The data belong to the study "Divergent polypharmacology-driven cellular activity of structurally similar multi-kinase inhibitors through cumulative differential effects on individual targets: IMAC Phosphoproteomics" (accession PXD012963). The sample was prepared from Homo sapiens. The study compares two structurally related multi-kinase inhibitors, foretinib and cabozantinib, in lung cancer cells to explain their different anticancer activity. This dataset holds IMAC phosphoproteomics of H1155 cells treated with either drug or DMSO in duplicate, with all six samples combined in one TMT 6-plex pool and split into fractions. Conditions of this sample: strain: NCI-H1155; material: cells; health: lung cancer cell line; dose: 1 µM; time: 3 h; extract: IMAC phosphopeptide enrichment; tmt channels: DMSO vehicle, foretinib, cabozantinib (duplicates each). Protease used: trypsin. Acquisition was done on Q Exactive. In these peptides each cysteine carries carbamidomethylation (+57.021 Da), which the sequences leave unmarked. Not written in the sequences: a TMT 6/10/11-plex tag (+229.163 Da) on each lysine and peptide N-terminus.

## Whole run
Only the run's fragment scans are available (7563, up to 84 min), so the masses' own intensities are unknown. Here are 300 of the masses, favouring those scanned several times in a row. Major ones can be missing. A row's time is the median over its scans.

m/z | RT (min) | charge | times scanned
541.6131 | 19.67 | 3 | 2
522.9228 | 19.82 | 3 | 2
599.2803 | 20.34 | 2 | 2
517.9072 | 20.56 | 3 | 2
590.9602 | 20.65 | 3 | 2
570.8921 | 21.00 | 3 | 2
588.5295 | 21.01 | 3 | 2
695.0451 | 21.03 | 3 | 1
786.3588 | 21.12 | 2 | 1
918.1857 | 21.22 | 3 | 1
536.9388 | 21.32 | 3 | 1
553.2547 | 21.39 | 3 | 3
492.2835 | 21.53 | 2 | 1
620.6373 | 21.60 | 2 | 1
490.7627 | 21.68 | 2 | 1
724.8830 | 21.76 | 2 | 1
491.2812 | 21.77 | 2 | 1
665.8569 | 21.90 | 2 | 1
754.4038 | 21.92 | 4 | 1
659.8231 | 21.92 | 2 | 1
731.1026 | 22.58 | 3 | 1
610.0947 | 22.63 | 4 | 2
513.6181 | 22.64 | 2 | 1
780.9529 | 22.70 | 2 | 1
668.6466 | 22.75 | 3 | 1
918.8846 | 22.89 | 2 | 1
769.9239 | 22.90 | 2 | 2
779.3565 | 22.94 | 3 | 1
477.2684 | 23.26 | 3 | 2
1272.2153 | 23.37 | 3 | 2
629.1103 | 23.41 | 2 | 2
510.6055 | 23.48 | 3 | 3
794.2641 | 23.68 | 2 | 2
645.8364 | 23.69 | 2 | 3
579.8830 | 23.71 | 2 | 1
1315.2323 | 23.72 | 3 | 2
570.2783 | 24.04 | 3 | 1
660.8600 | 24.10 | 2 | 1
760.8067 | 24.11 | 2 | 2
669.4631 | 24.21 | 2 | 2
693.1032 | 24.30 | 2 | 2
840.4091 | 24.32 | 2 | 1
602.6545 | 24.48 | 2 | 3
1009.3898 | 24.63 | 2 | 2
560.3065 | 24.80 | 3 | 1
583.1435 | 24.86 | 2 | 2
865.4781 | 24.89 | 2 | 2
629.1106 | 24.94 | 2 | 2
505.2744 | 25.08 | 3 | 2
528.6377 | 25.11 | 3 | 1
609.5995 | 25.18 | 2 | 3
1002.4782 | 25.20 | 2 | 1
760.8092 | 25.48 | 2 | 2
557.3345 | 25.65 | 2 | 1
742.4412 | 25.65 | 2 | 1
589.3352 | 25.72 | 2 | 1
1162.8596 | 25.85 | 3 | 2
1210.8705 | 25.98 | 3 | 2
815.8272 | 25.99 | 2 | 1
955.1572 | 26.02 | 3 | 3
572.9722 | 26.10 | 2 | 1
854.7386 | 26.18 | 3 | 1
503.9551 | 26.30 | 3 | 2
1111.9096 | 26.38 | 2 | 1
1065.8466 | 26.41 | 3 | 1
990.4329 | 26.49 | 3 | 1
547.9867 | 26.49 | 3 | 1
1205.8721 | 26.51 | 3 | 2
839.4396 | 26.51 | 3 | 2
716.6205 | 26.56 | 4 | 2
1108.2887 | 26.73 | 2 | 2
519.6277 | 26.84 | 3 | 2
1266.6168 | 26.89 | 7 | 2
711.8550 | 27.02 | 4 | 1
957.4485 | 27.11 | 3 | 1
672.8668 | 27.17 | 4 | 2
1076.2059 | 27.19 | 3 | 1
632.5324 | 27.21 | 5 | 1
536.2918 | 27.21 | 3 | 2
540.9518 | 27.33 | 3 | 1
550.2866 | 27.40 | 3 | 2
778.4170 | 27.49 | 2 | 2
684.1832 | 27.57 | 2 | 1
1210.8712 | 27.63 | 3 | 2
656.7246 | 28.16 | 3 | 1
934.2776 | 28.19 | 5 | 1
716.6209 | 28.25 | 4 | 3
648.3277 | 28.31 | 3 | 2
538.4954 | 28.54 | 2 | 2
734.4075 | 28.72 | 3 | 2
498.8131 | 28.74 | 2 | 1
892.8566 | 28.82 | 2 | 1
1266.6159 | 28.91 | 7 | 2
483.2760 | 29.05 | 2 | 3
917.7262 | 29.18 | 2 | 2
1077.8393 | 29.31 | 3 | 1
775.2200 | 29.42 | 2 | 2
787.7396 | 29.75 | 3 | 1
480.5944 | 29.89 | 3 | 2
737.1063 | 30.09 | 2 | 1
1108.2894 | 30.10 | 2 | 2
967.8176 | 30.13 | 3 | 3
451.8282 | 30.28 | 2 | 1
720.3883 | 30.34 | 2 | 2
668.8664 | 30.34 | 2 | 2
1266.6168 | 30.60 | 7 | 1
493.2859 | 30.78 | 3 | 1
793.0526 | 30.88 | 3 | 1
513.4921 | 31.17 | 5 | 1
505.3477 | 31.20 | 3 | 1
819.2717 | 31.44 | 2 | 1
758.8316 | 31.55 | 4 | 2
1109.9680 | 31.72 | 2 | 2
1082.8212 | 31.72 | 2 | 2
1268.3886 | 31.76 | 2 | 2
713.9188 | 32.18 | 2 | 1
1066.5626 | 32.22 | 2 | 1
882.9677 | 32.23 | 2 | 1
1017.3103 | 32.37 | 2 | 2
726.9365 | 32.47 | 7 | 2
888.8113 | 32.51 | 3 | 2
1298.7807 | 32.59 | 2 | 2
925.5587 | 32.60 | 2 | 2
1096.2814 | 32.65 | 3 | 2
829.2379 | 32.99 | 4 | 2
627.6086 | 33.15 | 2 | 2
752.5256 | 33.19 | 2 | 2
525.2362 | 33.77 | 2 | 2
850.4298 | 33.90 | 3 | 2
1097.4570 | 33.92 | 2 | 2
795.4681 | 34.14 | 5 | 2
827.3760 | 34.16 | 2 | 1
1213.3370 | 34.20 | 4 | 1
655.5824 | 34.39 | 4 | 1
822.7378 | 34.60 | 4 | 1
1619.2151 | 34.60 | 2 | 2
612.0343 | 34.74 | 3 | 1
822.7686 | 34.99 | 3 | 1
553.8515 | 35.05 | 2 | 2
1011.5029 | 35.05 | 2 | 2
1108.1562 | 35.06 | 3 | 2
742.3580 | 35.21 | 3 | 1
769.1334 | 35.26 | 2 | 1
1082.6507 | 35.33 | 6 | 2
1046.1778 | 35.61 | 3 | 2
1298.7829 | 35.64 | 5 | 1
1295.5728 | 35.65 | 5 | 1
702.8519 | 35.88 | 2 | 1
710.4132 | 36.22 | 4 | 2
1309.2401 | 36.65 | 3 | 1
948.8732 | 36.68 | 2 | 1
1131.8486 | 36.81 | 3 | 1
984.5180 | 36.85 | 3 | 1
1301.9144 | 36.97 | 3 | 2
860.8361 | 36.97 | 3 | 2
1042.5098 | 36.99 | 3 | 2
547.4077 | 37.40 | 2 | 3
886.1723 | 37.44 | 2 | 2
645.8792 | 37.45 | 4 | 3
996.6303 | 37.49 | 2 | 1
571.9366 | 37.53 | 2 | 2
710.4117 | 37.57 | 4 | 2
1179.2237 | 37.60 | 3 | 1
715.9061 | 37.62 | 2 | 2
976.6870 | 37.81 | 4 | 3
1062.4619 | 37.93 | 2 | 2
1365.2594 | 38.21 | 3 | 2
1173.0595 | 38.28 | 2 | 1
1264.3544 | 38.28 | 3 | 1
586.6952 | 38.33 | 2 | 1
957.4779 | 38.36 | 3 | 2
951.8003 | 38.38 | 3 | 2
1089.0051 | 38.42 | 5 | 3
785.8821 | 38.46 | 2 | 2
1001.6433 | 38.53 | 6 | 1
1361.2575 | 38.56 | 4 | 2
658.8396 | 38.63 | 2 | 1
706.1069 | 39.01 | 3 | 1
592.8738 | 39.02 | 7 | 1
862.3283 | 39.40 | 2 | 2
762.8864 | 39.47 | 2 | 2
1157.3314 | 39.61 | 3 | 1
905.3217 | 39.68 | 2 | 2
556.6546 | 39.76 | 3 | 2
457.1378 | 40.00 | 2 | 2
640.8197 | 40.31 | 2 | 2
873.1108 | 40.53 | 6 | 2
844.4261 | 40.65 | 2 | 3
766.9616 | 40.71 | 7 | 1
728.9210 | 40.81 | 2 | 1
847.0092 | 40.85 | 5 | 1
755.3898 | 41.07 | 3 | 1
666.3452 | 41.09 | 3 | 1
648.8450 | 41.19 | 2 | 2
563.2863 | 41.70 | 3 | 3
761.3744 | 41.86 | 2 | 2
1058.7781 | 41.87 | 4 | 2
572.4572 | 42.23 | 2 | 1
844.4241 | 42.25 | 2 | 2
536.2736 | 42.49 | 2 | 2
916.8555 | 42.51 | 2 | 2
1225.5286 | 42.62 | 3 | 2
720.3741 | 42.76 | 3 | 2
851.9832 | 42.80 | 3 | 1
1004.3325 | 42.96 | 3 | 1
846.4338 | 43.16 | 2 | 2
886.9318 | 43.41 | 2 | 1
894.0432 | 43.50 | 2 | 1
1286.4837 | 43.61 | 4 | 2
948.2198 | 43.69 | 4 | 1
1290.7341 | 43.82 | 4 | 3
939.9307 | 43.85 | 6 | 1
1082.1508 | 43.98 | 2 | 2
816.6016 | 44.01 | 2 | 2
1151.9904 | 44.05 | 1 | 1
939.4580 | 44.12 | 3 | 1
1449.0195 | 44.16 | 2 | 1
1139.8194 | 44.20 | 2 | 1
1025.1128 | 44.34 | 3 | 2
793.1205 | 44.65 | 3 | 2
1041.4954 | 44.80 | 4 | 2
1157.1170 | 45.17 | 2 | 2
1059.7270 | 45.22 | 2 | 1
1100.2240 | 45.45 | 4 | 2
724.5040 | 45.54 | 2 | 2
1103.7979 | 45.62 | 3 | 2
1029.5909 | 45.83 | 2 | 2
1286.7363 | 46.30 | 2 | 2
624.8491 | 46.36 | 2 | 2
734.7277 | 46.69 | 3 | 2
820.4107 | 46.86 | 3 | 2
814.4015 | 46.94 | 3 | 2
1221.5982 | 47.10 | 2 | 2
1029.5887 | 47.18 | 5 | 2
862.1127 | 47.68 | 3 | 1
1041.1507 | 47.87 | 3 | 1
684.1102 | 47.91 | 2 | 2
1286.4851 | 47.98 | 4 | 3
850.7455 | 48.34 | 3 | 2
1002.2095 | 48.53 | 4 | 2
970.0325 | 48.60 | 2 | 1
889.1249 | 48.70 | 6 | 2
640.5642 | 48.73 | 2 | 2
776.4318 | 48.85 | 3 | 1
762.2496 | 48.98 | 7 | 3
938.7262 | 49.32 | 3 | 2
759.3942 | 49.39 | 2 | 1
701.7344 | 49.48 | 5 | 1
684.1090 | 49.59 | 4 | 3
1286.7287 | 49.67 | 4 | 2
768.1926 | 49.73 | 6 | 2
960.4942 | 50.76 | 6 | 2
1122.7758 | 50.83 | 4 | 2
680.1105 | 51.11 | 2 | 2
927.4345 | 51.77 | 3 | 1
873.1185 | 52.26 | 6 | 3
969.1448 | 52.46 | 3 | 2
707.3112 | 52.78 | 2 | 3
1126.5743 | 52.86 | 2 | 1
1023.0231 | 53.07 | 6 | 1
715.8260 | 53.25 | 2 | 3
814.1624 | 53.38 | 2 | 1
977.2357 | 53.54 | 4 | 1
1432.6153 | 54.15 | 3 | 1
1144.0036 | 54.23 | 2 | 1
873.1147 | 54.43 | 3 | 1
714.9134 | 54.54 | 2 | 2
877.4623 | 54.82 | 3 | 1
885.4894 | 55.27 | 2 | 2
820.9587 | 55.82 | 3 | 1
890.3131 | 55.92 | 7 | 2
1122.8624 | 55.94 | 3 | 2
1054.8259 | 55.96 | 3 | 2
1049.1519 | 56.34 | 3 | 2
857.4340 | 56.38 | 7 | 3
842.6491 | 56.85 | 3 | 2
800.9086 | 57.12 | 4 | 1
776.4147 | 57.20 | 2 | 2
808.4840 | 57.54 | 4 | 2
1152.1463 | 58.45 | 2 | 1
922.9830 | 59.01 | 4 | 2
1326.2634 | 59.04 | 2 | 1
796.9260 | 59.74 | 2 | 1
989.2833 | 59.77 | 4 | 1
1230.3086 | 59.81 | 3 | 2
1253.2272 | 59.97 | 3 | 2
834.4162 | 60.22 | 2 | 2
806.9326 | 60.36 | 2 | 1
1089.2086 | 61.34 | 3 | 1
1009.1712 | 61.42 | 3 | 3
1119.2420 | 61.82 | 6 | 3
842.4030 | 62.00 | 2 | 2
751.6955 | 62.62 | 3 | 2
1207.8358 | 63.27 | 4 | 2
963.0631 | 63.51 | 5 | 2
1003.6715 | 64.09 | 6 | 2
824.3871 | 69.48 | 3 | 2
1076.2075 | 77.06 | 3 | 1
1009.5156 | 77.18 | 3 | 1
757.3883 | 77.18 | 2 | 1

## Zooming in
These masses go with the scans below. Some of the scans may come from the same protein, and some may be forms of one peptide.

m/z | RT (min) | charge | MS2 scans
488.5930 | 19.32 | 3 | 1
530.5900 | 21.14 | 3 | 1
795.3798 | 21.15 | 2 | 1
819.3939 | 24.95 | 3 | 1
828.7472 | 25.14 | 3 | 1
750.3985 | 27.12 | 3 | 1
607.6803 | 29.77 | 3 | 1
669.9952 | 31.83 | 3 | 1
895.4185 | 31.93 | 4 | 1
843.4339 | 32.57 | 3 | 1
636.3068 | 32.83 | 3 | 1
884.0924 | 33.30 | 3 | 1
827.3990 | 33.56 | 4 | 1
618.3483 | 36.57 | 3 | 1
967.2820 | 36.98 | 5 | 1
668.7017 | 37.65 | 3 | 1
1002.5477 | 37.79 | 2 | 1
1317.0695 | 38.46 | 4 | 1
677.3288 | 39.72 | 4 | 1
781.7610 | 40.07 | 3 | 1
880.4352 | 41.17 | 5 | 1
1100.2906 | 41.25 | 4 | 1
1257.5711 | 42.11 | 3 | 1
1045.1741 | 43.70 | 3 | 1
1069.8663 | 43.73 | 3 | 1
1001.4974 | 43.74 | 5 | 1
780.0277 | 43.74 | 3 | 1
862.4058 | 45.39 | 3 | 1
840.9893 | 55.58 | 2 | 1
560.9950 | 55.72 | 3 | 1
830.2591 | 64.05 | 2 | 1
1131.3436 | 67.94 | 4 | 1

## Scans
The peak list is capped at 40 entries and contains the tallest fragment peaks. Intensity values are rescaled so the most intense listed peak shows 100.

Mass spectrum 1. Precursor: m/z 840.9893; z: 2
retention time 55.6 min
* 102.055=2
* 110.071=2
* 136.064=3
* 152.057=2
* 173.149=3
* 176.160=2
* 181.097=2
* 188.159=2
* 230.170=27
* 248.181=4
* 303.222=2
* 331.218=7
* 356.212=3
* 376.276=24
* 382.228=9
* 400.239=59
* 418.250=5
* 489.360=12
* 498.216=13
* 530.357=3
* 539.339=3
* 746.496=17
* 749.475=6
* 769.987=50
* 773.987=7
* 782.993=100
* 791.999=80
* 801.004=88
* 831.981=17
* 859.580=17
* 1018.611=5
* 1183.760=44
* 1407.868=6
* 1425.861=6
Assignments: y1 at 376.28; y2 at 489.36; y5 at 746.50; y6 at 859.58; y9 at 1183.76; b1 at 331.22; b2 at 498.22; b2-H3PO4 at 400.24; a1 at 303.22; precursor-H3PO4^2+ at 792.00; precursor-H2O^2+ at 831.98; cleaved tag at 230.17
Peptide: TS(ph)PQVLGSILK
Est. probability: 99%
From: FMR1-interacting protein NUFIP2 (NUFIP2, Q7Z417)

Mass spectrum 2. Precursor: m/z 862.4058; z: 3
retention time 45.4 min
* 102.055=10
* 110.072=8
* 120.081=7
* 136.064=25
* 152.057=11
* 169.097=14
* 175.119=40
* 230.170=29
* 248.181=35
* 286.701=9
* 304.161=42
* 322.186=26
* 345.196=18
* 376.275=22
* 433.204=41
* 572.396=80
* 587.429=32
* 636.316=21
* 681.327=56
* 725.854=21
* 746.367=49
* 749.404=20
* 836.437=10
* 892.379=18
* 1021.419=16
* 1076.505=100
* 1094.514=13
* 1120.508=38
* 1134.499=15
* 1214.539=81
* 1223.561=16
Assignments: y1 at 175.12; y2 at 304.16; y3 at 433.20; y7 at 892.38; y8 at 1021.42; y9 at 1134.50; y11^2+ at 681.33; y18^2+ at 1120.51; b1 at 345.20; b3 at 636.32; b4 at 749.40; b5 at 836.44; b7 at 1094.51; b8 at 1223.56; b10^2+ at 725.85; b16^2+ at 1076.51; imm. E at 102.06; cleaved tag at 230.17
Peptide: DYQLSEEEARIEALCDEER via the M+1 peak
Est. probability: 99%
From: Splicing factor, suppressor of white-apricot homolog (SFSWAP, Q12872)

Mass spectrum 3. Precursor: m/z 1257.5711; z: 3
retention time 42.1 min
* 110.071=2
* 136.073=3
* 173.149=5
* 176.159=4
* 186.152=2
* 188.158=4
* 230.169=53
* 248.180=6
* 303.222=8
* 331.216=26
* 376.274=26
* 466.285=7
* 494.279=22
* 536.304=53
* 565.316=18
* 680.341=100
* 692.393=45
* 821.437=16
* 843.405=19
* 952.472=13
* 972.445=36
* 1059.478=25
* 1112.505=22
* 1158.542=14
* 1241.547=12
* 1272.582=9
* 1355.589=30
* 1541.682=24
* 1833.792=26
Assignments: y1 at 376.27; b1 at 331.22; b2 at 494.28; b3 at 565.32; b4 at 680.34; b5 at 843.41; b6 at 972.45; b7 at 1059.48; b8 at 1158.54; b9 at 1272.58; y7-NH3 at 1241.55; a1 at 303.22; a2 at 466.29; imm. H at 110.07; imm. Y at 136.07; cleaved tag at 230.17
Peptide: TYADYESVNECM(ox)EGVCKMY(ph)EEHLK via the M+2 peak
Est. probability: 45%
Could also be: TYADYESVNECMEGVCKM(ox)Y(ph)EEHLK via the M+2 peak [45%]
Positional isomers that this scan does not fully resolve.
From: Enhancer of rudimentary homolog (ERH, P84090)

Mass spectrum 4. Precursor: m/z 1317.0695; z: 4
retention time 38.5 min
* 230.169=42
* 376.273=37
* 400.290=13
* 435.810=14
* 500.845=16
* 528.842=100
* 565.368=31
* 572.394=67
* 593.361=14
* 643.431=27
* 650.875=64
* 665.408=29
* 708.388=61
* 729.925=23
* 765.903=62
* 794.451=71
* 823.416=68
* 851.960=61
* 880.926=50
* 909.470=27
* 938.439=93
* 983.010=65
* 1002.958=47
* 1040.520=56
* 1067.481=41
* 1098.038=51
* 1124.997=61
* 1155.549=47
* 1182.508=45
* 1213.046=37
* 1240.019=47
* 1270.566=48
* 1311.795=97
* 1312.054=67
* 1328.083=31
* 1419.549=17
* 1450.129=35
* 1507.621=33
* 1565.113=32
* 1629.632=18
Assignments: y1 at 376.27; y3 at 572.39; y4 at 643.43; y5^2+ at 500.85; y6^2+ at 565.37; y8^2+ at 665.41; y9^2+ at 729.93; y10^2+ at 794.45; y11^2+ at 851.96; y12^2+ at 909.47; y13^2+ at 983.01; y14^2+ at 1040.52; y15^2+ at 1098.04; y16^2+ at 1155.55; y17^2+ at 1213.05; y18^2+ at 1270.57; y19^2+ at 1328.08; y21^2+ at 1450.13; y22^2+ at 1507.62; b3^2+ at 400.29; b4^2+ at 435.81; b6^2+ at 528.84; b7^2+ at 593.36; b8^2+ at 650.88; b9^2+ at 708.39; b10^2+ at 765.90; b11^2+ at 823.42; b12^2+ at 880.93; b13^2+ at 938.44; b14^2+ at 1002.96; b15^2+ at 1067.48; b16^2+ at 1125.00; b17^2+ at 1182.51; b18^2+ at 1240.02; precursor-H2O^4+ at 1311.80; precursor-NH3^4+ at 1312.05; cleaved tag at 230.17
Peptide: VKLAADEDDDDDDEEDDDEDDDDDDFDDEEAEEKAPVK via the M+3 peak
Est. probability: 99%
From: Nucleophosmin (NPM1, P06748)

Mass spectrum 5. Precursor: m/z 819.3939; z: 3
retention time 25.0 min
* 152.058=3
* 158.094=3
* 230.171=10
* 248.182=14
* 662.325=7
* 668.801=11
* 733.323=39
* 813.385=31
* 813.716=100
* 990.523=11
Assignments: y6 at 662.33; y11^2+ at 668.80; y12^2+ at 733.32; b6 at 990.52; y1-NH3 at 158.09; precursor-NH3^3+ at 813.39; cleaved tag at 230.17; precursor-NH3^3+ M+1 at 813.72
Peptide: ARQEFEERMEEESQSQGR via the M+1 peak
Est. probability: 60%
Could also be: other [40%]
From: Structural maintenance of chromosomes protein 1A (SMC1A, Q14683), if the peptide is right

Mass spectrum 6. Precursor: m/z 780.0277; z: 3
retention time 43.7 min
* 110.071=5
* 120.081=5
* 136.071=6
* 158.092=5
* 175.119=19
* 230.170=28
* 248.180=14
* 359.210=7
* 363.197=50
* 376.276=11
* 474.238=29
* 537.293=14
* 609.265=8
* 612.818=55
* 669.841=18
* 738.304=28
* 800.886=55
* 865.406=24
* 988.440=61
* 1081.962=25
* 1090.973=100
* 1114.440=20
Assignments: y1 at 175.12; y3 at 363.20; y5 at 609.27; y6 at 738.30; y9 at 1114.44; b1 at 359.21; b2 at 474.24; b6^2+ at 612.82; b7^2+ at 669.84; b9^2+ at 800.89; b10^2+ at 865.41; b12^2+ at 988.44; y1-NH3 at 158.09; imm. F at 120.08; cleaved tag at 230.17
Peptide: EDMFKDNFDEMDTSR
Est. probability: 99%
From: Tubulin gamma-1 chain (TUBG1, P23258)

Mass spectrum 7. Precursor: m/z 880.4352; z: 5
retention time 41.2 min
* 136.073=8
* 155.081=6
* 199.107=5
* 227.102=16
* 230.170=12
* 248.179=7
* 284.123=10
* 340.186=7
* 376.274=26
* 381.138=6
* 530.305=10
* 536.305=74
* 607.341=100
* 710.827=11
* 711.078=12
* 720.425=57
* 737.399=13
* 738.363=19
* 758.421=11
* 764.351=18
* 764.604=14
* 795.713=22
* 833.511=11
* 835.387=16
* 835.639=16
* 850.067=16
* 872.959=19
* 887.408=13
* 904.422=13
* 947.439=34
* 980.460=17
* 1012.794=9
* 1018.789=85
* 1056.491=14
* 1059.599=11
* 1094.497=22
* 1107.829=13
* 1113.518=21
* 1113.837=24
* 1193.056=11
Assignments: y1 at 376.27; y2 at 536.31; y3 at 607.34; y4 at 720.43; y5 at 833.51; y7 at 1059.60; b3 at 530.31; b5 at 758.42; b9^2+ at 737.40; b11^2+ at 872.96; b15^3+ at 738.36; b17^2+ at 1193.06; b17^3+ at 795.71; b18^3+ at 850.07; b19^3+ at 904.42; b20^3+ at 947.44; b21^3+ at 980.46; b22^3+ at 1018.79; b23^3+ at 1056.49; b24^3+ at 1094.50; b25^3+ at 1113.52; internal GP at 155.08; internal PE-CO at 199.11; internal PE at 227.10; internal GPE at 284.12; internal PEI at 340.19; imm. Y at 136.07; cleaved tag at 230.17
Peptide: QTALDNEKDRDSHEDGDYYEVDINGPEILACK via the M+1 peak
Est. probability: 60%
Could also be: QTALDNEKDRDSHEDGDYYEVDIN(deam)GPEILACK [40%]
The 1 Da shift has two readings: isotope or deamidation.
From: Protein bicaudal D homolog 2 (BICD2, Q8TD16)

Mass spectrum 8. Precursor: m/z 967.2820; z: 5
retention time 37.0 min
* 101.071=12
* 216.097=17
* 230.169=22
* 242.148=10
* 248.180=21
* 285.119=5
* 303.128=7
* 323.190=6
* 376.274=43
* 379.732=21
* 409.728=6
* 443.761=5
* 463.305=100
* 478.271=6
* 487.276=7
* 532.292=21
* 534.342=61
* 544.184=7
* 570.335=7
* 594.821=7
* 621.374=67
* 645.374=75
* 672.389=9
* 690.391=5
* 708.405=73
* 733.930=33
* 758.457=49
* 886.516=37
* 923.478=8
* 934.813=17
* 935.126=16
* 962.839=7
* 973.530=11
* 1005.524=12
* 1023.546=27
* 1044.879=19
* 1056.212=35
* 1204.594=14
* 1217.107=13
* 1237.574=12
Assignments: y1 at 376.27; y2 at 463.31; y3 at 534.34; y4 at 621.37; y5 at 708.41; b4 at 532.29; b5 at 645.37; b6 at 758.46; b7 at 886.52; y5-H2O at 690.39; y6-H2O^2+ at 409.73; internal QS at 216.10; internal LQ at 242.15; internal SQS-H2O at 285.12; internal SQS at 303.13; internal PDSED at 544.18; imm. Q at 101.07; cleaved tag at 230.17
Peptide: SGSALLQSQSSTEDPKDEPAELKPDSEDLS(ph)SQSSASK
Est. probability: 30%
Could also be: SGSALLQSQSSTEDPKDEPAELKPDSEDLSS(ph)QSSASK [25%]; SGSALLQSQSSTEDPKDEPAELKPDS(ph)EDLSSQSSASK [10%]; SGSALLQSQSS(ph)TEDPKDEPAELKPDSEDLSSQSSASK [10%]; other [25%]
Positional isomers that this scan does not fully resolve.
From: E3 ubiquitin-protein ligase BRE1A (RNF20, Q5VTR2), if the peptide is right

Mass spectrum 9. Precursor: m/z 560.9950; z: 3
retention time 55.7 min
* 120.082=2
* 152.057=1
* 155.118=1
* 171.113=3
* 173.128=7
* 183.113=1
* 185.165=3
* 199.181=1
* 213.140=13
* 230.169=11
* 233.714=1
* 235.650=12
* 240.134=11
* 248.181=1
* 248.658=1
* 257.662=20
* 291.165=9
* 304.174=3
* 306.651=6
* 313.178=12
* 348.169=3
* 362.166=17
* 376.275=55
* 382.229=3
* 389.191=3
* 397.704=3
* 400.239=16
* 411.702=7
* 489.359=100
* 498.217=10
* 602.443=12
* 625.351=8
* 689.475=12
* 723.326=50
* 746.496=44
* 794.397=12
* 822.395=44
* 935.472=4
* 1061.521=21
Same neutral mass as scan 1, in a different charge state and at about the same time. The peaks in common include that scan's b2, y1, y2 and y5.
Assignments: y1 at 376.28; y2 at 489.36; y3 at 602.44; y4 at 689.48; y5 at 746.50; b2 at 498.22; b4 at 723.33; b5 at 822.40; b6 at 935.47; b2-H3PO4 at 400.24; b4-H3PO4 at 625.35; b8-H2O at 1061.52; a5 at 794.40; internal LG at 171.11; cleaved tag at 230.17
Peptide: TS(ph)PQVLGSILK
Est. probability: 90%
Could also be: T(ph)SPQVLGSILK [10%]
Positional isomers that this scan does not fully resolve.
From: FMR1-interacting protein NUFIP2 (NUFIP2, Q7Z417)

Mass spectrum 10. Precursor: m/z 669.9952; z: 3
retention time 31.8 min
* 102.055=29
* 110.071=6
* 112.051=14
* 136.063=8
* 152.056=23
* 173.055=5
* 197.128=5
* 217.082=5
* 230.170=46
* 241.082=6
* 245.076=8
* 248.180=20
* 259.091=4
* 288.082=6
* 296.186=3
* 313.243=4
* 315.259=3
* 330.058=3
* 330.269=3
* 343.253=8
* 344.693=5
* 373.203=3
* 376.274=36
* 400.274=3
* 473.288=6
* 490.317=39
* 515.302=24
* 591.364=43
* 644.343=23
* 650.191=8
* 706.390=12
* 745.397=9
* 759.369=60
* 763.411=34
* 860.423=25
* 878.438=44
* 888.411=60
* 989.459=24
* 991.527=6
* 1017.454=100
Assignments: y1 at 376.27; y2 at 490.32; y3 at 591.36; y3^2+ at 296.19; y4 at 706.39; y5 at 763.41; y6 at 878.44; y7 at 991.53; b1 at 343.25; b2 at 400.27; b3 at 515.30; b4 at 644.34; b5 at 759.37; b6 at 888.41; b7 at 1017.45; y2-NH3 at 473.29; y4-H2O^2+ at 344.69; y5-H2O at 745.40; y5-H2O^2+ at 373.20; y6-H2O at 860.42; a1 at 315.26; a7 at 989.46; internal GD at 173.06; internal DT at 217.08; internal EE-H2O at 241.08; internal DE at 245.08; internal EE at 259.09; internal DGD at 288.08; imm. E at 102.06; cleaved tag at 230.17
Peptide: LGDEDEEIDGDTNK
Est. probability: 99%
From: DNA polymerase alpha catalytic subunit (POLA1, P09884)

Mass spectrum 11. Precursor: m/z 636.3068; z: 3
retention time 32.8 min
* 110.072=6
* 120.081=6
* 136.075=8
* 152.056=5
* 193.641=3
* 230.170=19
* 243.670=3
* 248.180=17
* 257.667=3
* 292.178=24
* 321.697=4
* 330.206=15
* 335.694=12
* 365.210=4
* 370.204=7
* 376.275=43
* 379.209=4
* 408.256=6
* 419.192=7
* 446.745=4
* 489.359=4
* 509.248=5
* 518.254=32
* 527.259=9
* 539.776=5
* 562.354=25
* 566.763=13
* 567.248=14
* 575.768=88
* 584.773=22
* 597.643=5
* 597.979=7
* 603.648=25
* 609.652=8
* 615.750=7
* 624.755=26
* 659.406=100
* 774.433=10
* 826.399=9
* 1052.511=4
Assignments: y1 at 376.28; y2 at 562.35; y3 at 659.41; y3^2+ at 330.21; y4 at 774.43; b1^2+ at 193.64; b2^2+ at 257.67; b7^2+ at 567.25; b8^2+ at 624.76; y3-NH3^2+ at 321.70; b3-H3PO4^2+ at 292.18; b4-H3PO4^2+ at 335.69; b5-H3PO4^2+ at 379.21; b5-H2O^2+ at 419.19; b7-H3PO4^2+ at 518.25; b8-H3PO4^2+ at 575.77; b8-H2O^2+ at 615.75; precursor-H3PO4^3+ at 603.65; imm. Y at 136.08; cleaved tag at 230.17
Peptide: RQS(ph)SSYDDPWK
Est. probability: 90%
Could also be: RQSS(ph)SYDDPWK [10%]
Positional isomers that this scan does not fully resolve.
From: RalBP1-associated Eps domain-containing protein 1 (REPS1, Q96D71)

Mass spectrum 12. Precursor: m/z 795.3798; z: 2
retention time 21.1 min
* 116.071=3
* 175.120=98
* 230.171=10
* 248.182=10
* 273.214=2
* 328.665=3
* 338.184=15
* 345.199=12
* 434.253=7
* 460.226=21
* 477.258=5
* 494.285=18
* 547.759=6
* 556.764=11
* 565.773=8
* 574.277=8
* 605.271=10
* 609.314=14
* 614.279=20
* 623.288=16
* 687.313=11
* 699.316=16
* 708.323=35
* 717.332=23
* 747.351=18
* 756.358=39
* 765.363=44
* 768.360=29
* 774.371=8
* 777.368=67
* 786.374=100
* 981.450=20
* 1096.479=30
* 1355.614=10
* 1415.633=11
Assignments: y1 at 175.12; y3 at 494.29; y4 at 609.31; y8^2+ at 565.77; b1 at 345.20; b2 at 460.23; b3 at 623.29; b6 at 981.45; b7 at 1096.48; b9 at 1415.63; b9^2+ at 708.32; y3-NH3 at 477.26; y8-H2O^2+ at 556.76; y9-H2O^2+ at 614.28; b9-H2O^2+ at 699.32; precursor-H2O^2+ at 786.37; cleaved tag at 230.17
Peptide: DDYSRDDYRR
Est. probability: 99%
From: Eukaryotic translation initiation factor 4B (EIF4B, P23588)

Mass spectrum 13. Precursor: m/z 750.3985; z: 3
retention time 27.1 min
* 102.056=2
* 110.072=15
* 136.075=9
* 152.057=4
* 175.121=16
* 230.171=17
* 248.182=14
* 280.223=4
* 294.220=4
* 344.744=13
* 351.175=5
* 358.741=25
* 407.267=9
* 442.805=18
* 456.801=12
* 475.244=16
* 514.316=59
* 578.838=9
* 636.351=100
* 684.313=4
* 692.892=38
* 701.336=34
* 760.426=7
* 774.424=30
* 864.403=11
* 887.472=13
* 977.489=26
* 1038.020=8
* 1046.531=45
Assignments: y1 at 175.12; y3 at 475.24; y5 at 701.34; y5^2+ at 351.18; y6 at 864.40; y7 at 977.49; b1^2+ at 294.22; b2^2+ at 358.74; b3^2+ at 407.27; b4^2+ at 456.80; b5^2+ at 514.32; b6^2+ at 578.84; b7^2+ at 636.35; b8^2+ at 692.89; b9^2+ at 774.42; b11^2+ at 887.47; y5-NH3 at 684.31; imm. E at 102.06; imm. H at 110.07; imm. Y at 136.08; cleaved tag at 230.17
Peptide: KEPVDEDLYPEHYR via the M+1 peak
Est. probability: 99%
From: DNA (cytosine-5)-methyltransferase 1 (DNMT1, P26358)

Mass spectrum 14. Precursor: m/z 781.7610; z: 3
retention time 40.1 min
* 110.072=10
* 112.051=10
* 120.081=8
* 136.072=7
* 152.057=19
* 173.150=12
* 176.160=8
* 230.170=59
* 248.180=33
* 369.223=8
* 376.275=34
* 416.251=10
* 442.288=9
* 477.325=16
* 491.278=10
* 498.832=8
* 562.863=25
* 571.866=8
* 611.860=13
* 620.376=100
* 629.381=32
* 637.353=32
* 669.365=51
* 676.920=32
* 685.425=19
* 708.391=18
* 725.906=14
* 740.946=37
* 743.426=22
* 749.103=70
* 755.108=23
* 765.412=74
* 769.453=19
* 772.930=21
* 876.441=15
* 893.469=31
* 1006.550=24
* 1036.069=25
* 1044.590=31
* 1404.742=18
Assignments: y1 at 376.28; y2 at 477.33; y3 at 637.35; y4 at 708.39; y5 at 765.41; y6 at 893.47; y7 at 1006.55; b4^2+ at 491.28; b7^2+ at 669.37; b8^2+ at 725.91; y6-NH3 at 876.44; b4-H3PO4^2+ at 442.29; b5-H3PO4^2+ at 498.83; b6-H3PO4^2+ at 562.86; b7-H3PO4^2+ at 620.38; b8-H3PO4^2+ at 676.92; b9-H3PO4^2+ at 740.95; b10-H3PO4^2+ at 769.45; precursor-H3PO4^3+ at 749.10; cleaved tag at 230.17
Peptide: S(ph)KINLQDLQGACTK
Est. probability: 99%
From: 3-hydroxy-3-methylglutaryl-coenzyme A reductase (HMGCR, P04035)

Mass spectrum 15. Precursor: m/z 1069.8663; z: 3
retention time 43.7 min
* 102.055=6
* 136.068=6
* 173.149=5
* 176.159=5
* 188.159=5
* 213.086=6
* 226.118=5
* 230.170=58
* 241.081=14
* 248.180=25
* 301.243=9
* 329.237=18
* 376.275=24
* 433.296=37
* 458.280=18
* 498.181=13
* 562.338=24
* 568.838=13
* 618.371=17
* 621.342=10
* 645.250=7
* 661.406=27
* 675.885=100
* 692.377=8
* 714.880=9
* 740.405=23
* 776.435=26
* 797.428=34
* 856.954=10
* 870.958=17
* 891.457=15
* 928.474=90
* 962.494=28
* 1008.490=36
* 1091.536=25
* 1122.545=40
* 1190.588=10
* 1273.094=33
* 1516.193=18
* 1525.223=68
Assignments: y1 at 376.28; y2 at 433.30; y3 at 562.34; y4 at 661.41; y5 at 776.44; y6 at 891.46; y7 at 962.49; y8 at 1091.54; b1 at 329.24; b2 at 458.28; b3 at 621.34; b4 at 692.38; b6^2+ at 568.84; b7^2+ at 618.37; b8^2+ at 675.89; b9^2+ at 740.41; b10^2+ at 797.43; b11^2+ at 870.96; b12^2+ at 928.47; b13^2+ at 1008.49; b15^2+ at 1122.55; b18^2+ at 1273.09; a1 at 301.24; imm. E at 102.06; cleaved tag at 230.17
Peptide: VEYASKVDENFDCVEADDVEGK via the M+2 peak
Est. probability: 99%
From: Histone acetyltransferase type B catalytic subunit (HAT1, O14929)

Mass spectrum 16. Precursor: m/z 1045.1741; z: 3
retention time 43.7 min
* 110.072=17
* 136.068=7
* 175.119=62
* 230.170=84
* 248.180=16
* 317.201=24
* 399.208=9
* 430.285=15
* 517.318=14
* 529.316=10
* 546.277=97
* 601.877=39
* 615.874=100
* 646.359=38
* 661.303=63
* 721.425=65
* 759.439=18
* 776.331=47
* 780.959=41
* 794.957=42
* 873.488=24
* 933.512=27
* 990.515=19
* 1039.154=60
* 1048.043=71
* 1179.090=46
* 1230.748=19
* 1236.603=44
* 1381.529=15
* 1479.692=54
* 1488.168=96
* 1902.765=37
Assignments: y1 at 175.12; y3 at 399.21; y4 at 546.28; y5 at 661.30; y6 at 776.33; y11 at 1381.53; y15 at 1902.77; b1 at 317.20; b2 at 430.29; b3 at 517.32; b4 at 646.36; b5 at 759.44; b6 at 873.49; b7 at 1230.75; b7^2+ at 615.87; b9^2+ at 721.43; b10^2+ at 794.96; b12^2+ at 933.51; b14^2+ at 1048.04; b16^2+ at 1179.09; b17^2+ at 1236.60; b21^2+ at 1479.69; precursor-NH3^3+ at 1039.15; imm. H at 110.07; cleaved tag at 230.17
Peptide: SLSEINKPNFYNNDFDDDFSHR via the M+1 peak
Est. probability: 99%
From: Deoxynucleotidyltransferase terminal-interacting protein 2 (DNTTIP2, Q5QJE6)

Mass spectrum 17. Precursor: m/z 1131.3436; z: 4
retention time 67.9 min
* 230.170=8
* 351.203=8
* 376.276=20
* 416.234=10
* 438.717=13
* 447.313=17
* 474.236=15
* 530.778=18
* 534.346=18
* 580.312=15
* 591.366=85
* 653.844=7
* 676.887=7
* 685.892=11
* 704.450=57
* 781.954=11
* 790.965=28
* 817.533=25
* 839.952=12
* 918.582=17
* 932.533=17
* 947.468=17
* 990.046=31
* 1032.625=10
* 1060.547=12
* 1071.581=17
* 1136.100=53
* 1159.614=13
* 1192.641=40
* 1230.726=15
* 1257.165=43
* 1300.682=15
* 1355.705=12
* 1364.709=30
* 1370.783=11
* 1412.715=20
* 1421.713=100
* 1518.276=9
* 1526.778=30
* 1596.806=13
Assignments: y1 at 376.28; y2 at 447.31; y3 at 534.35; y4 at 591.37; y5 at 704.45; y6 at 817.53; y7 at 918.58; y8 at 1032.63; y10 at 1230.73; y14^2+ at 839.95; b2 at 416.23; b8 at 947.47; b9 at 1060.55; b10 at 1159.61; b14^2+ at 932.53; b15^2+ at 990.05; b16^2+ at 1071.58; b17^2+ at 1136.10; b18^2+ at 1192.64; b19^2+ at 1257.17; b20^2+ at 1300.68; b21^2+ at 1364.71; y12-H3PO4 at 1370.78; y12-H3PO4^2+ at 685.89; y14-H3PO4^2+ at 790.97; b21-H2O^2+ at 1355.71; b22-H2O^2+ at 1412.72; b24-NH3^2+ at 1518.28; cleaved tag at 230.17
Peptide: ADTSSQGALVFLSKDYEIESQNPLAS(ph)PTNTLLGSAK via the M+2 peak
Est. probability: 98%
From: FMR1-interacting protein NUFIP2 (NUFIP2, Q7Z417)

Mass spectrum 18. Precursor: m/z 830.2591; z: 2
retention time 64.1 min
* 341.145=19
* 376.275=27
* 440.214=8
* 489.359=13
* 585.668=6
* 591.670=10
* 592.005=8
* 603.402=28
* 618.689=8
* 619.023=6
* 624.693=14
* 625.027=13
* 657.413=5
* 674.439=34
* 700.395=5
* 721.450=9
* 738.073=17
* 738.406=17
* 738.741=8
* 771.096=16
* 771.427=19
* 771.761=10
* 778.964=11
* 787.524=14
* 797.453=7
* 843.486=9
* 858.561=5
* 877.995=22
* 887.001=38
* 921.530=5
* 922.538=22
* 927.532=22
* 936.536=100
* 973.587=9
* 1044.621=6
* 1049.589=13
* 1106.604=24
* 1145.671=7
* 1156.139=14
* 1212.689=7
Assignments: nothing assigned
Peptide: no confident match

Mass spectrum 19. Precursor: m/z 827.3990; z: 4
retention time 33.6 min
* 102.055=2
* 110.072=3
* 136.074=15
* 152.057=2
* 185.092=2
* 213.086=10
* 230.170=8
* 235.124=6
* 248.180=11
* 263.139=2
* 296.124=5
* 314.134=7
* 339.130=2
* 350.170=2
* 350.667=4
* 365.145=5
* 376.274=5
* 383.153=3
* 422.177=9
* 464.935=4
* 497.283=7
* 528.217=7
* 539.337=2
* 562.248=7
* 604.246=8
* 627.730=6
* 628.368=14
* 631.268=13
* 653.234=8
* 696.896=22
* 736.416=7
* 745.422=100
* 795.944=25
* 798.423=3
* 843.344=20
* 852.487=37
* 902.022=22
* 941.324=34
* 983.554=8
Assignments: y1 at 376.27; y2 at 539.34; y6^2+ at 628.37; y7^2+ at 696.90; y7^3+ at 464.94; y8^2+ at 745.42; y8^3+ at 497.28; y9^2+ at 795.94; y10^2+ at 852.49; y11^2+ at 902.02; y12^2+ at 983.55; b3 at 562.25; b6 at 941.32; y8-H2O^2+ at 736.42; b4-H3PO4 at 631.27; b6-H3PO4 at 843.34; internal PD-CO at 185.09; internal PD at 213.09; internal YV at 263.14; internal PDT-H2O at 296.12; internal PDT at 314.13; internal SYV at 350.17; imm. E at 102.06; imm. H at 110.07; imm. Y at 136.07; cleaved tag at 230.17
Peptide: GCDS(ph)PDPDTSYVLTPHTEEKYK
Est. probability: 99%
From: Myocyte-specific enhancer factor 2A (MEF2A, Q02078)

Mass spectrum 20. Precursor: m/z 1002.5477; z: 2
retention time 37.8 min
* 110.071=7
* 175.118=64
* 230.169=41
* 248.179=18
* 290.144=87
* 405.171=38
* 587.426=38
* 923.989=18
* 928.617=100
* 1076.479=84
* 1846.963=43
Assignments: y1 at 175.12; y2 at 290.14; y3 at 405.17; y10 at 1076.48; b1 at 587.43; b4 at 928.62; cleaved tag at 230.17
Peptide: KILDSVGIEADDDR
Est. probability: 90%
From: Large ribosomal subunit protein P2 (RPLP2, P05387)

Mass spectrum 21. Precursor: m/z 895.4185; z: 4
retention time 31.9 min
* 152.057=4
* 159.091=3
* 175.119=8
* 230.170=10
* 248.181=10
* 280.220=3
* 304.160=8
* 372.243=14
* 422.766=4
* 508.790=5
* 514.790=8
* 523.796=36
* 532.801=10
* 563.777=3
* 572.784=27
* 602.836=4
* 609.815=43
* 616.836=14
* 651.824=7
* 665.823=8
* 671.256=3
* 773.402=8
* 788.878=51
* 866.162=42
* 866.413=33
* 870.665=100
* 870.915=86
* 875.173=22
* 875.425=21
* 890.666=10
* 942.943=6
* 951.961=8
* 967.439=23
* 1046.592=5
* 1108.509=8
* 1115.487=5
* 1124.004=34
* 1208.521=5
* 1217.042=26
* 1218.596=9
Assignments: y1 at 175.12; y2 at 304.16; y8^2+ at 609.82; y11^2+ at 788.88; y14^2+ at 967.44; y17^2+ at 1124.00; y18^2+ at 1217.04; b6^2+ at 572.78; b7^2+ at 665.82; b17^2+ at 1208.52; y17-NH3^2+ at 1115.49; b3-H3PO4^2+ at 372.24; b4-H3PO4^2+ at 422.77; b6-H3PO4 at 1046.59; b6-H3PO4^2+ at 523.80; b6-H2O^2+ at 563.78; b7-H3PO4^2+ at 616.84; b10-H3PO4^2+ at 773.40; b13-H3PO4^2+ at 951.96; precursor-NH3^4+ at 890.67; internal PTDNQD at 671.26; imm. W at 159.09; cleaved tag at 230.17
Peptide: KSS(ph)TSDWPTDNQDGWDGKQENEER via the M+2 peak
Est. probability: 50%
Could also be: KS(ph)STSDWPTDNQDGWDGKQENEER via the M+2 peak [35%]; other [15%]
Positional isomers that this scan does not fully resolve.
From: Histone acetyltransferase KAT6A (KAT6A, Q92794)

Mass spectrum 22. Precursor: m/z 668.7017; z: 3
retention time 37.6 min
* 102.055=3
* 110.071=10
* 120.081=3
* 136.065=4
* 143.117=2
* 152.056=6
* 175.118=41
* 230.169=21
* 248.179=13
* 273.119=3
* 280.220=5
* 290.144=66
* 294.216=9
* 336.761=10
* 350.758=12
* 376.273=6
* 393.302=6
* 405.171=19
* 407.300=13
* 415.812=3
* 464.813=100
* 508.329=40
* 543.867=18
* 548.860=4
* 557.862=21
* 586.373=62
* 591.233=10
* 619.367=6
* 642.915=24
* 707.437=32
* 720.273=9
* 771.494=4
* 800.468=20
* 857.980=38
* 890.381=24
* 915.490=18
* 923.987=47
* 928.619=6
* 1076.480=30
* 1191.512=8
Same neutral mass as scan 20, in a different charge state and at about the same time. The peaks in common include scan 20's b4, y1, y2, y3 and y10.
Assignments: y1 at 175.12; y2 at 290.14; y3 at 405.17; y5 at 591.23; y6 at 720.27; y8 at 890.38; y10 at 1076.48; y11 at 1191.51; b1^2+ at 294.22; b2^2+ at 350.76; b3^2+ at 407.30; b4 at 928.62; b4^2+ at 464.81; b5^2+ at 508.33; b6^2+ at 557.86; b7^2+ at 586.37; b8^2+ at 642.92; b9^2+ at 707.44; b11^2+ at 800.47; b12^2+ at 857.98; b13^2+ at 915.49; y2-NH3 at 273.12; b6-H2O^2+ at 548.86; imm. E at 102.06; cleaved tag at 230.17
Peptide: KILDSVGIEADDDR
Est. probability: 99%
From: Large ribosomal subunit protein P2 (RPLP2, P05387)

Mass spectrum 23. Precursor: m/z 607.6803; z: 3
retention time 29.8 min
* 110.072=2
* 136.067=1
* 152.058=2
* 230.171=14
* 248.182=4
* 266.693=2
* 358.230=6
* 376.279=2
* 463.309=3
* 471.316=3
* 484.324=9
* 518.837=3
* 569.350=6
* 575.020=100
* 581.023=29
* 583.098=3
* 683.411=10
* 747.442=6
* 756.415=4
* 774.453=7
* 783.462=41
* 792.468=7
Assignments: y1 at 376.28; y2 at 463.31; y4^2+ at 484.32; b1 at 358.23; b2 at 471.32; y5-H3PO4^2+ at 518.84; y8-H3PO4^2+ at 683.41; b5-H3PO4 at 756.42; precursor-H3PO4^3+ at 575.02; cleaved tag at 230.17
Peptide: QLSES(ph)FKSK
Est. probability: 85%
Could also be: QLS(ph)ESFKSK [15%]
Positional isomers that this scan does not fully resolve.
From: FACT complex subunit SSRP1 (SSRP1, Q08945)

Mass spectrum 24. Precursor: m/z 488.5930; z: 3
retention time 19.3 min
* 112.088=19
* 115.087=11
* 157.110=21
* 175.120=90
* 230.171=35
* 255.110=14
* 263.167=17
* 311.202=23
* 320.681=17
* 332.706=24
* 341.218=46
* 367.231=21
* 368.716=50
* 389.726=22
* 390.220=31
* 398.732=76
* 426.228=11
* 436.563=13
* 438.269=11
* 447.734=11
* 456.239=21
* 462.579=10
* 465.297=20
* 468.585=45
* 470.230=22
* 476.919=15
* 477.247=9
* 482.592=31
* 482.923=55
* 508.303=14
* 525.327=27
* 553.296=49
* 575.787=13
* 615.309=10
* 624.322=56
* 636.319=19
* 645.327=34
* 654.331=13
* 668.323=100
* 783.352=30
Assignments: y1 at 175.12; y4 at 525.33; y4^2+ at 263.17; y5^2+ at 341.22; y6^2+ at 398.73; b1 at 367.23; b2 at 438.27; b3 at 553.30; b4 at 668.32; b5 at 783.35; b6^2+ at 470.23; b9^2+ at 645.33; y1-H2O at 157.11; y4-NH3 at 508.30; y5-NH3^2+ at 332.71; y6-H2O^2+ at 389.73; y6-NH3^2+ at 390.22; y7-NH3^2+ at 447.73; precursor-H2O^3+ at 482.59; precursor-NH3^3+ at 482.92; imm. R-NH3 at 112.09; cleaved tag at 230.17
Peptide: HADDDRPPRR
Est. probability: 99%
From: Eukaryotic translation initiation factor 3 subunit A (EIF3A, Q14152)

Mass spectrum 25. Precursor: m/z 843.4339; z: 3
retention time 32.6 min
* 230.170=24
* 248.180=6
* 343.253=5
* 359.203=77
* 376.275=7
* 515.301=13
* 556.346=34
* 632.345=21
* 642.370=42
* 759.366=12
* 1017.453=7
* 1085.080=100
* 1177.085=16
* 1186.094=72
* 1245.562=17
Compared with scan 10, this peptide measures about 520.32 Da heavier. The peaks in common include scan 10's b1, b3, b5, b7 and y1. Shifted by that mass, divided by the ion's charge: that scan's y3^2+ to 556.35 (y5^2+ here).
Assignments: y1 at 376.28; y5^2+ at 556.35; y7^2+ at 642.37; b1 at 343.25; b3 at 515.30; b5 at 759.37; b7 at 1017.45; b9 at 1245.56; cleaved tag at 230.17
Peptide: LGDEDEEIDGDTNKYK
Est. probability: 90%
From: DNA polymerase alpha catalytic subunit (POLA1, P09884)

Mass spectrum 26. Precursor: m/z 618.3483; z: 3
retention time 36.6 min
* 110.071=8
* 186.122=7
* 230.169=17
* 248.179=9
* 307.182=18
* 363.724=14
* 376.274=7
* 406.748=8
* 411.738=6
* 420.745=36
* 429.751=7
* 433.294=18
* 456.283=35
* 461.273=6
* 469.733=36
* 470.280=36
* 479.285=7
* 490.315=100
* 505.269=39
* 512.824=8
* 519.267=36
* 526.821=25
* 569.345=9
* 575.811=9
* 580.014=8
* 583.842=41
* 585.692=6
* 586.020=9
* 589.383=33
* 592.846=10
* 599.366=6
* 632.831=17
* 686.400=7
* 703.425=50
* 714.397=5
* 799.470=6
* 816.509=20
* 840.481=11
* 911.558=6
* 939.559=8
Assignments: y1 at 376.27; y2 at 433.29; y3 at 490.32; y4 at 589.38; y5 at 703.43; y6 at 816.51; b6^2+ at 469.73; b7^2+ at 519.27; b8^2+ at 575.81; b9^2+ at 632.83; y5-NH3 at 686.40; b4-H3PO4^2+ at 307.18; b5-H3PO4^2+ at 363.72; b6-H3PO4 at 840.48; b6-H3PO4^2+ at 420.75; b7-H3PO4 at 939.56; b7-H3PO4^2+ at 470.28; b8-H3PO4^2+ at 526.82; b9-H3PO4^2+ at 583.84; precursor-H3PO4^3+ at 585.69; cleaved tag at 230.17
Peptide: RASS(ph)LNVLNVGGK
Est. probability: 80%
Could also be: RAS(ph)SLNVLNVGGK [20%]
Positional isomers that this scan does not fully resolve.
From: Isoform J of Kinesin light chain 1 (KLC1, Q07866-4) (or a close relative)

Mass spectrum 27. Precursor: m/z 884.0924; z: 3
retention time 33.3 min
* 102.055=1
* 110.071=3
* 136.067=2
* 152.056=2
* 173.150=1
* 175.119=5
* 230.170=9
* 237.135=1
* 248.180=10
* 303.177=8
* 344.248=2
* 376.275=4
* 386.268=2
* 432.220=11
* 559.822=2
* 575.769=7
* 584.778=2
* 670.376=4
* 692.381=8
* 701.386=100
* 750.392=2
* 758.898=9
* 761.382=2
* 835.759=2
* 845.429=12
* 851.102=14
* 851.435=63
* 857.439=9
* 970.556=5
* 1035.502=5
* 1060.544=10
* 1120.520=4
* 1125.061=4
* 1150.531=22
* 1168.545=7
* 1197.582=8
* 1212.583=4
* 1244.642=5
Assignments: y1 at 175.12; y2 at 303.18; y3 at 432.22; y6 at 761.38; y7^2+ at 559.82; y9^2+ at 701.39; y10^2+ at 758.90; b1 at 386.27; y9-H2O^2+ at 692.38; y10-NH3^2+ at 750.39; b4-H3PO4 at 670.38; b7-H3PO4 at 1035.50; b8-H3PO4 at 1150.53; b8-H3PO4^2+ at 575.77; b14-H3PO4^2+ at 1060.54; b15-H3PO4^2+ at 1125.06; precursor-H3PO4^3+ at 851.10; internal PWKITD at 970.56; imm. E at 102.06; cleaved tag at 230.17; precursor-H3PO4^3+ M+1 at 851.44
Peptide: RQSS(ph)SYDDPWKITDEQR via the M+1 peak
Est. probability: 35%
Could also be: RQS(ph)SSYDDPWKITDEQR via the M+1 peak [35%]; RQSSS(ph)YDDPWKITDEQR via the M+1 peak [30%]
Positional isomers that this scan does not fully resolve.
From: RalBP1-associated Eps domain-containing protein 1 (REPS1, Q96D71)

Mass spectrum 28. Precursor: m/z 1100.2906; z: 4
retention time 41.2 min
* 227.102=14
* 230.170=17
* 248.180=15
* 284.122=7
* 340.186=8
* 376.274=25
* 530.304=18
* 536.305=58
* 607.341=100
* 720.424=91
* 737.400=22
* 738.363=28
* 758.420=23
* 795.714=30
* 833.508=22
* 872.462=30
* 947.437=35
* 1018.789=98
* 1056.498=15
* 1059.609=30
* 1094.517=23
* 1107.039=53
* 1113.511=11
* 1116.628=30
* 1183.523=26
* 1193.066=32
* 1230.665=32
Assignments: y1 at 376.27; y2 at 536.31; y3 at 607.34; y4 at 720.42; y5 at 833.51; y7 at 1059.61; y8 at 1116.63; y9 at 1230.67; b3 at 530.30; b5 at 758.42; b6 at 872.46; b9^2+ at 737.40; b15^2+ at 1107.04; b15^3+ at 738.36; b17^2+ at 1193.07; b17^3+ at 795.71; b20^3+ at 947.44; b22^3+ at 1018.79; b23^3+ at 1056.50; b24^3+ at 1094.52; b25^3+ at 1113.51; internal PE at 227.10; internal GPE at 284.12; internal PEI at 340.19; cleaved tag at 230.17
Peptide: QTALDNEKDRDSHEDGDYYEVDINGPEILACK via the M+1 peak
Est. probability: 55%
Could also be: QTALDNEKDRDSHEDGDYYEVDIN(deam)GPEILACK [40%]
The 1 Da shift has two readings: isotope or deamidation.
From: Protein bicaudal D homolog 2 (BICD2, Q8TD16)

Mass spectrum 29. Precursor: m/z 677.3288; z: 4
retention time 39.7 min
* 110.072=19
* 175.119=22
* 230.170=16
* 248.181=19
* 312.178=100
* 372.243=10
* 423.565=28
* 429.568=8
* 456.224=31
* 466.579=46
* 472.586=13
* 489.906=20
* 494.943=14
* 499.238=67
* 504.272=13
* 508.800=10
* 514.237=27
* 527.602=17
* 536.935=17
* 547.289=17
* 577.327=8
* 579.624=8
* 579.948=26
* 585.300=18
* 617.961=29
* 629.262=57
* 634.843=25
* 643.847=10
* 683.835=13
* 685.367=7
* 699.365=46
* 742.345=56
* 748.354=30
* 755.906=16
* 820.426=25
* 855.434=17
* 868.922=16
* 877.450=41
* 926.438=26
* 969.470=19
Assignments: y1 at 175.12; y2 at 312.18; y4 at 514.24; y5 at 629.26; y6 at 742.35; y7 at 855.43; y8 at 969.47; b7^2+ at 683.84; b7^3+ at 456.22; b8^2+ at 748.35; b8^3+ at 499.24; b9^3+ at 536.94; b10^3+ at 579.95; b11^2+ at 926.44; b11^3+ at 617.96; b3-H3PO4^2+ at 372.24; b5-H3PO4^2+ at 508.80; b6-H3PO4^2+ at 577.33; b7-H3PO4^2+ at 634.84; b8-H3PO4^2+ at 699.37; b9-H3PO4^2+ at 755.91; b10-H3PO4^2+ at 820.43; b11-H3PO4^2+ at 877.45; imm. H at 110.07; cleaved tag at 230.17
Peptide: S(ph)KSLCHDEIENLLDSDHR
Est. probability: 60%
Could also be: SKS(ph)LCHDEIENLLDSDHR [35%]
Positional isomers that this scan does not fully resolve.
From: M-phase inducer phosphatase 2 (CDC25B, P30305)

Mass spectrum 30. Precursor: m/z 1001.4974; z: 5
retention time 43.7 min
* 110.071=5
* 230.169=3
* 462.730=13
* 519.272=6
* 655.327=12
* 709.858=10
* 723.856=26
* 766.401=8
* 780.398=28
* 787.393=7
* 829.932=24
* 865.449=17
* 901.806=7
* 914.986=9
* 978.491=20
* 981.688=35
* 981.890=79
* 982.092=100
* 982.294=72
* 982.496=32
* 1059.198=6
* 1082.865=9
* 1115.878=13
Assignments: b6 at 787.39; b7^2+ at 462.73; b8^2+ at 519.27; b11^2+ at 655.33; b12^2+ at 723.86; b13^2+ at 780.40; b14^2+ at 829.93; b15^2+ at 865.45; b16^2+ at 914.99; imm. H at 110.07; cleaved tag at 230.17
Peptide: CGSGPVHISGQHLVAVEEDAESEDEEEEDVKLLSIS(ph)GKR via the M+1 peak
Est. probability: 20%
Could also be: CGSGPVHISGQHLVAVEEDAESEDEEEEDVKLLS(ph)ISGKR via the M+1 peak [20%]; CGSGPVHISGQHLVAVEEDAES(ph)EDEEEEDVKLLSISGKR via the M+1 peak [20%]; other [40%]
Positional isomers that this scan does not fully resolve.
From: Nucleophosmin (NPM1, P06748), if the peptide is right

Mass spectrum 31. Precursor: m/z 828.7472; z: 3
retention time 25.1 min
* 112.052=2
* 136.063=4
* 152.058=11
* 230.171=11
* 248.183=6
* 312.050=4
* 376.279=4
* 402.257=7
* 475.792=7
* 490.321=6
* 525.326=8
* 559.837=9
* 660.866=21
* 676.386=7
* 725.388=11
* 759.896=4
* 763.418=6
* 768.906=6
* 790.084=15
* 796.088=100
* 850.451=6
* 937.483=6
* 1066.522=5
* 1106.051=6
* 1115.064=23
Assignments: y1 at 376.28; y2 at 490.32; y4 at 676.39; y5 at 763.42; y6 at 850.45; y7 at 937.48; y8 at 1066.52; b3^2+ at 402.26; b4^2+ at 475.79; b5^2+ at 525.33; b6-H3PO4^2+ at 559.84; b8-H3PO4^2+ at 660.87; b9-H3PO4^2+ at 725.39; b10-H3PO4^2+ at 768.91; precursor-H3PO4^3+ at 796.09; cleaved tag at 230.17
Peptide: SKEFVS(ph)SDESSSGENK
Est. probability: 90%
Could also be: SKEFVSS(ph)DESSSGENK [10%]
Positional isomers that this scan does not fully resolve.
From: FACT complex subunit SSRP1 (SSRP1, Q08945)

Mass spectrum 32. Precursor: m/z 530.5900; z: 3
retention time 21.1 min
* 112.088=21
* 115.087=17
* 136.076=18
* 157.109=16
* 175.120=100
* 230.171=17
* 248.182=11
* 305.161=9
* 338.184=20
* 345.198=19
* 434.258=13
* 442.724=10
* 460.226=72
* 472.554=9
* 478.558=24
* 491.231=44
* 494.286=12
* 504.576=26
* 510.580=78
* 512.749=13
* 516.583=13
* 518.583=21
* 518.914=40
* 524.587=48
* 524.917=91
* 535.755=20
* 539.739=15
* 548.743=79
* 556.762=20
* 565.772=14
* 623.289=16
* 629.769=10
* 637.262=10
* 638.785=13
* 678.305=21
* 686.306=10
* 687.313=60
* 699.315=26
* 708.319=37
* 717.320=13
The same neutral mass as scan 12, at another charge and at about the same time. The peaks in common include scan 12's b1, b2, b3, b9^2+, y1, y3 and y8^2+.
Assignments: y1 at 175.12; y3 at 494.29; y4^2+ at 305.16; y8^2+ at 565.77; b1 at 345.20; b2 at 460.23; b3 at 623.29; b6^2+ at 491.23; b7^2+ at 548.74; b9^2+ at 708.32; y1-H2O at 157.11; y8-H2O^2+ at 556.76; b7-H2O^2+ at 539.74; b9-H2O^2+ at 699.32; precursor-H2O^3+ at 524.59; precursor-NH3^3+ at 524.92; imm. R-NH3 at 112.09; imm. Y at 136.08; cleaved tag at 230.17
Peptide: DDYSRDDYRR
Est. probability: 98%
From: Eukaryotic translation initiation factor 4B (EIF4B, P23588)

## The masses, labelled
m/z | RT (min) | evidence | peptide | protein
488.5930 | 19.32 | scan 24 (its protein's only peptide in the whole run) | HADDDRPPRR | EIF3A (rests on one peptide)
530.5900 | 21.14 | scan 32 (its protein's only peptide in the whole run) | DDYSRDDYRR | EIF4B (rests on one peptide)
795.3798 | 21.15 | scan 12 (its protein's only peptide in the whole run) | DDYSRDDYRR | EIF4B (rests on one peptide)
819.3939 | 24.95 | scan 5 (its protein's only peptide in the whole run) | ARQEFEERMEEESQSQGR via the M+1 peak (uncertain) | SMC1A, if the peptide is right (rests on one peptide)
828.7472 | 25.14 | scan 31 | SKEFVS(ph)SDESSSGENK (site uncertain) | SSRP1
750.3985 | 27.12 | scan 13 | KEPVDEDLYPEHYR via the M+1 peak | DNMT1
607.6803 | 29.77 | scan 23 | QLSES(ph)FKSK (site uncertain) | SSRP1
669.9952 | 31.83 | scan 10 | LGDEDEEIDGDTNK | POLA1
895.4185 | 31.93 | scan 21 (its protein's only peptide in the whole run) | KSS(ph)TSDWPTDNQDGWDGKQENEER via the M+2 peak (site uncertain) | KAT6A (rests on one peptide)
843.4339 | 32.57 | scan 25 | LGDEDEEIDGDTNKYK | POLA1
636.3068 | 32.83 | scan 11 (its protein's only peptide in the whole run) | RQS(ph)SSYDDPWK (site uncertain) | REPS1 (rests on one peptide)
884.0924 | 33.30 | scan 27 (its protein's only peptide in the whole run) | RQSS(ph)SYDDPWKITDEQR via the M+1 peak (site uncertain) | REPS1 (rests on one peptide)
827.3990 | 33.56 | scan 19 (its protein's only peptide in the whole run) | GCDS(ph)PDPDTSYVLTPHTEEKYK | MEF2A (rests on one peptide)
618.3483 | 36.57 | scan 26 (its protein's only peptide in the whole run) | RASS(ph)LNVLNVGGK (site uncertain) | KLC1 (or a close relative) (rests on one peptide)
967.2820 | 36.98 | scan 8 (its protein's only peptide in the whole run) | SGSALLQSQSSTEDPKDEPAELKPDSEDLS(ph)SQSSASK (only a guess) | RNF20, if the peptide is right (rests on one peptide)
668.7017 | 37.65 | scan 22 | KILDSVGIEADDDR | RPLP2
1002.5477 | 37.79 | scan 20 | KILDSVGIEADDDR | RPLP2
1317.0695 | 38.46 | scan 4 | VKLAADEDDDDDDEEDDDEDDDDDDFDDEEAEEKAPVK via the M+3 peak | NPM1
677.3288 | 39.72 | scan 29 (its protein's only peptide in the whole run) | S(ph)KSLCHDEIENLLDSDHR (site uncertain) | CDC25B (rests on one peptide)
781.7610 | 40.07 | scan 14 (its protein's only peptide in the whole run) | S(ph)KINLQDLQGACTK | HMGCR (rests on one peptide)
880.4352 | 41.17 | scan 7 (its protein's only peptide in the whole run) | QTALDNEKDRDSHEDGDYYEVDINGPEILACK via the M+1 peak (uncertain) | BICD2 (rests on one peptide)
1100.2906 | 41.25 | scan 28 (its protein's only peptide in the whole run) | QTALDNEKDRDSHEDGDYYEVDINGPEILACK via the M+1 peak (uncertain) | BICD2 (rests on one peptide)
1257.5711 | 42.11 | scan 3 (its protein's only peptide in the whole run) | TYADYESVNECM(ox)EGVCKMY(ph)EEHLK via the M+2 peak (site uncertain) | ERH (rests on one peptide)
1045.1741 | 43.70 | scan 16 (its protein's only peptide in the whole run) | SLSEINKPNFYNNDFDDDFSHR via the M+1 peak | DNTTIP2 (rests on one peptide)
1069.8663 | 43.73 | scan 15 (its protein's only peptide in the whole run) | VEYASKVDENFDCVEADDVEGK via the M+2 peak | HAT1 (rests on one peptide)
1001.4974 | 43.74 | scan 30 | CGSGPVHISGQHLVAVEEDAESEDEEEEDVKLLSIS(ph)GKR via the M+1 peak (only a guess) | NPM1, if the peptide is right
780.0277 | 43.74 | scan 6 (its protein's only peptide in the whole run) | EDMFKDNFDEMDTSR | TUBG1 (rests on one peptide)
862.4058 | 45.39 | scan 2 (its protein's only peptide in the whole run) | DYQLSEEEARIEALCDEER via the M+1 peak | SFSWAP (rests on one peptide)
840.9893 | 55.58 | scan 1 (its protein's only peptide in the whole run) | TS(ph)PQVLGSILK | NUFIP2 (rests on one peptide)
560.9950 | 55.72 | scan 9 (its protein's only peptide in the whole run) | TS(ph)PQVLGSILK (site uncertain) | NUFIP2 (rests on one peptide)
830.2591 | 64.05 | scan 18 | no label | -
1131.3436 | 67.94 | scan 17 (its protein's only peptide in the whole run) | ADTSSQGALVFLSKDYEIESQNPLAS(ph)PTNTLLGSAK via the M+2 peak | NUFIP2 (rests on one peptide)

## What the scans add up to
- Scans 1, 9 and 17: 2 peptides of FMR1-interacting protein NUFIP2 (NUFIP2, Q7Z417). These scans cover residues 571-581 and 604-639 of its 695 residues.
- Scans 10 and 25: 2 peptides of DNA polymerase alpha catalytic subunit (POLA1, P09884). These scans cover residues 816-831 of its 1462 residues.
- Scans 11 and 27: 2 peptides of RalBP1-associated Eps domain-containing protein 1 (REPS1, Q96D71). These scans cover residues 270-286 of its 796 residues.
- Scans 23 and 31: 2 peptides of FACT complex subunit SSRP1 (SSRP1, Q08945). These scans cover residues 655-677 of its 709 residues.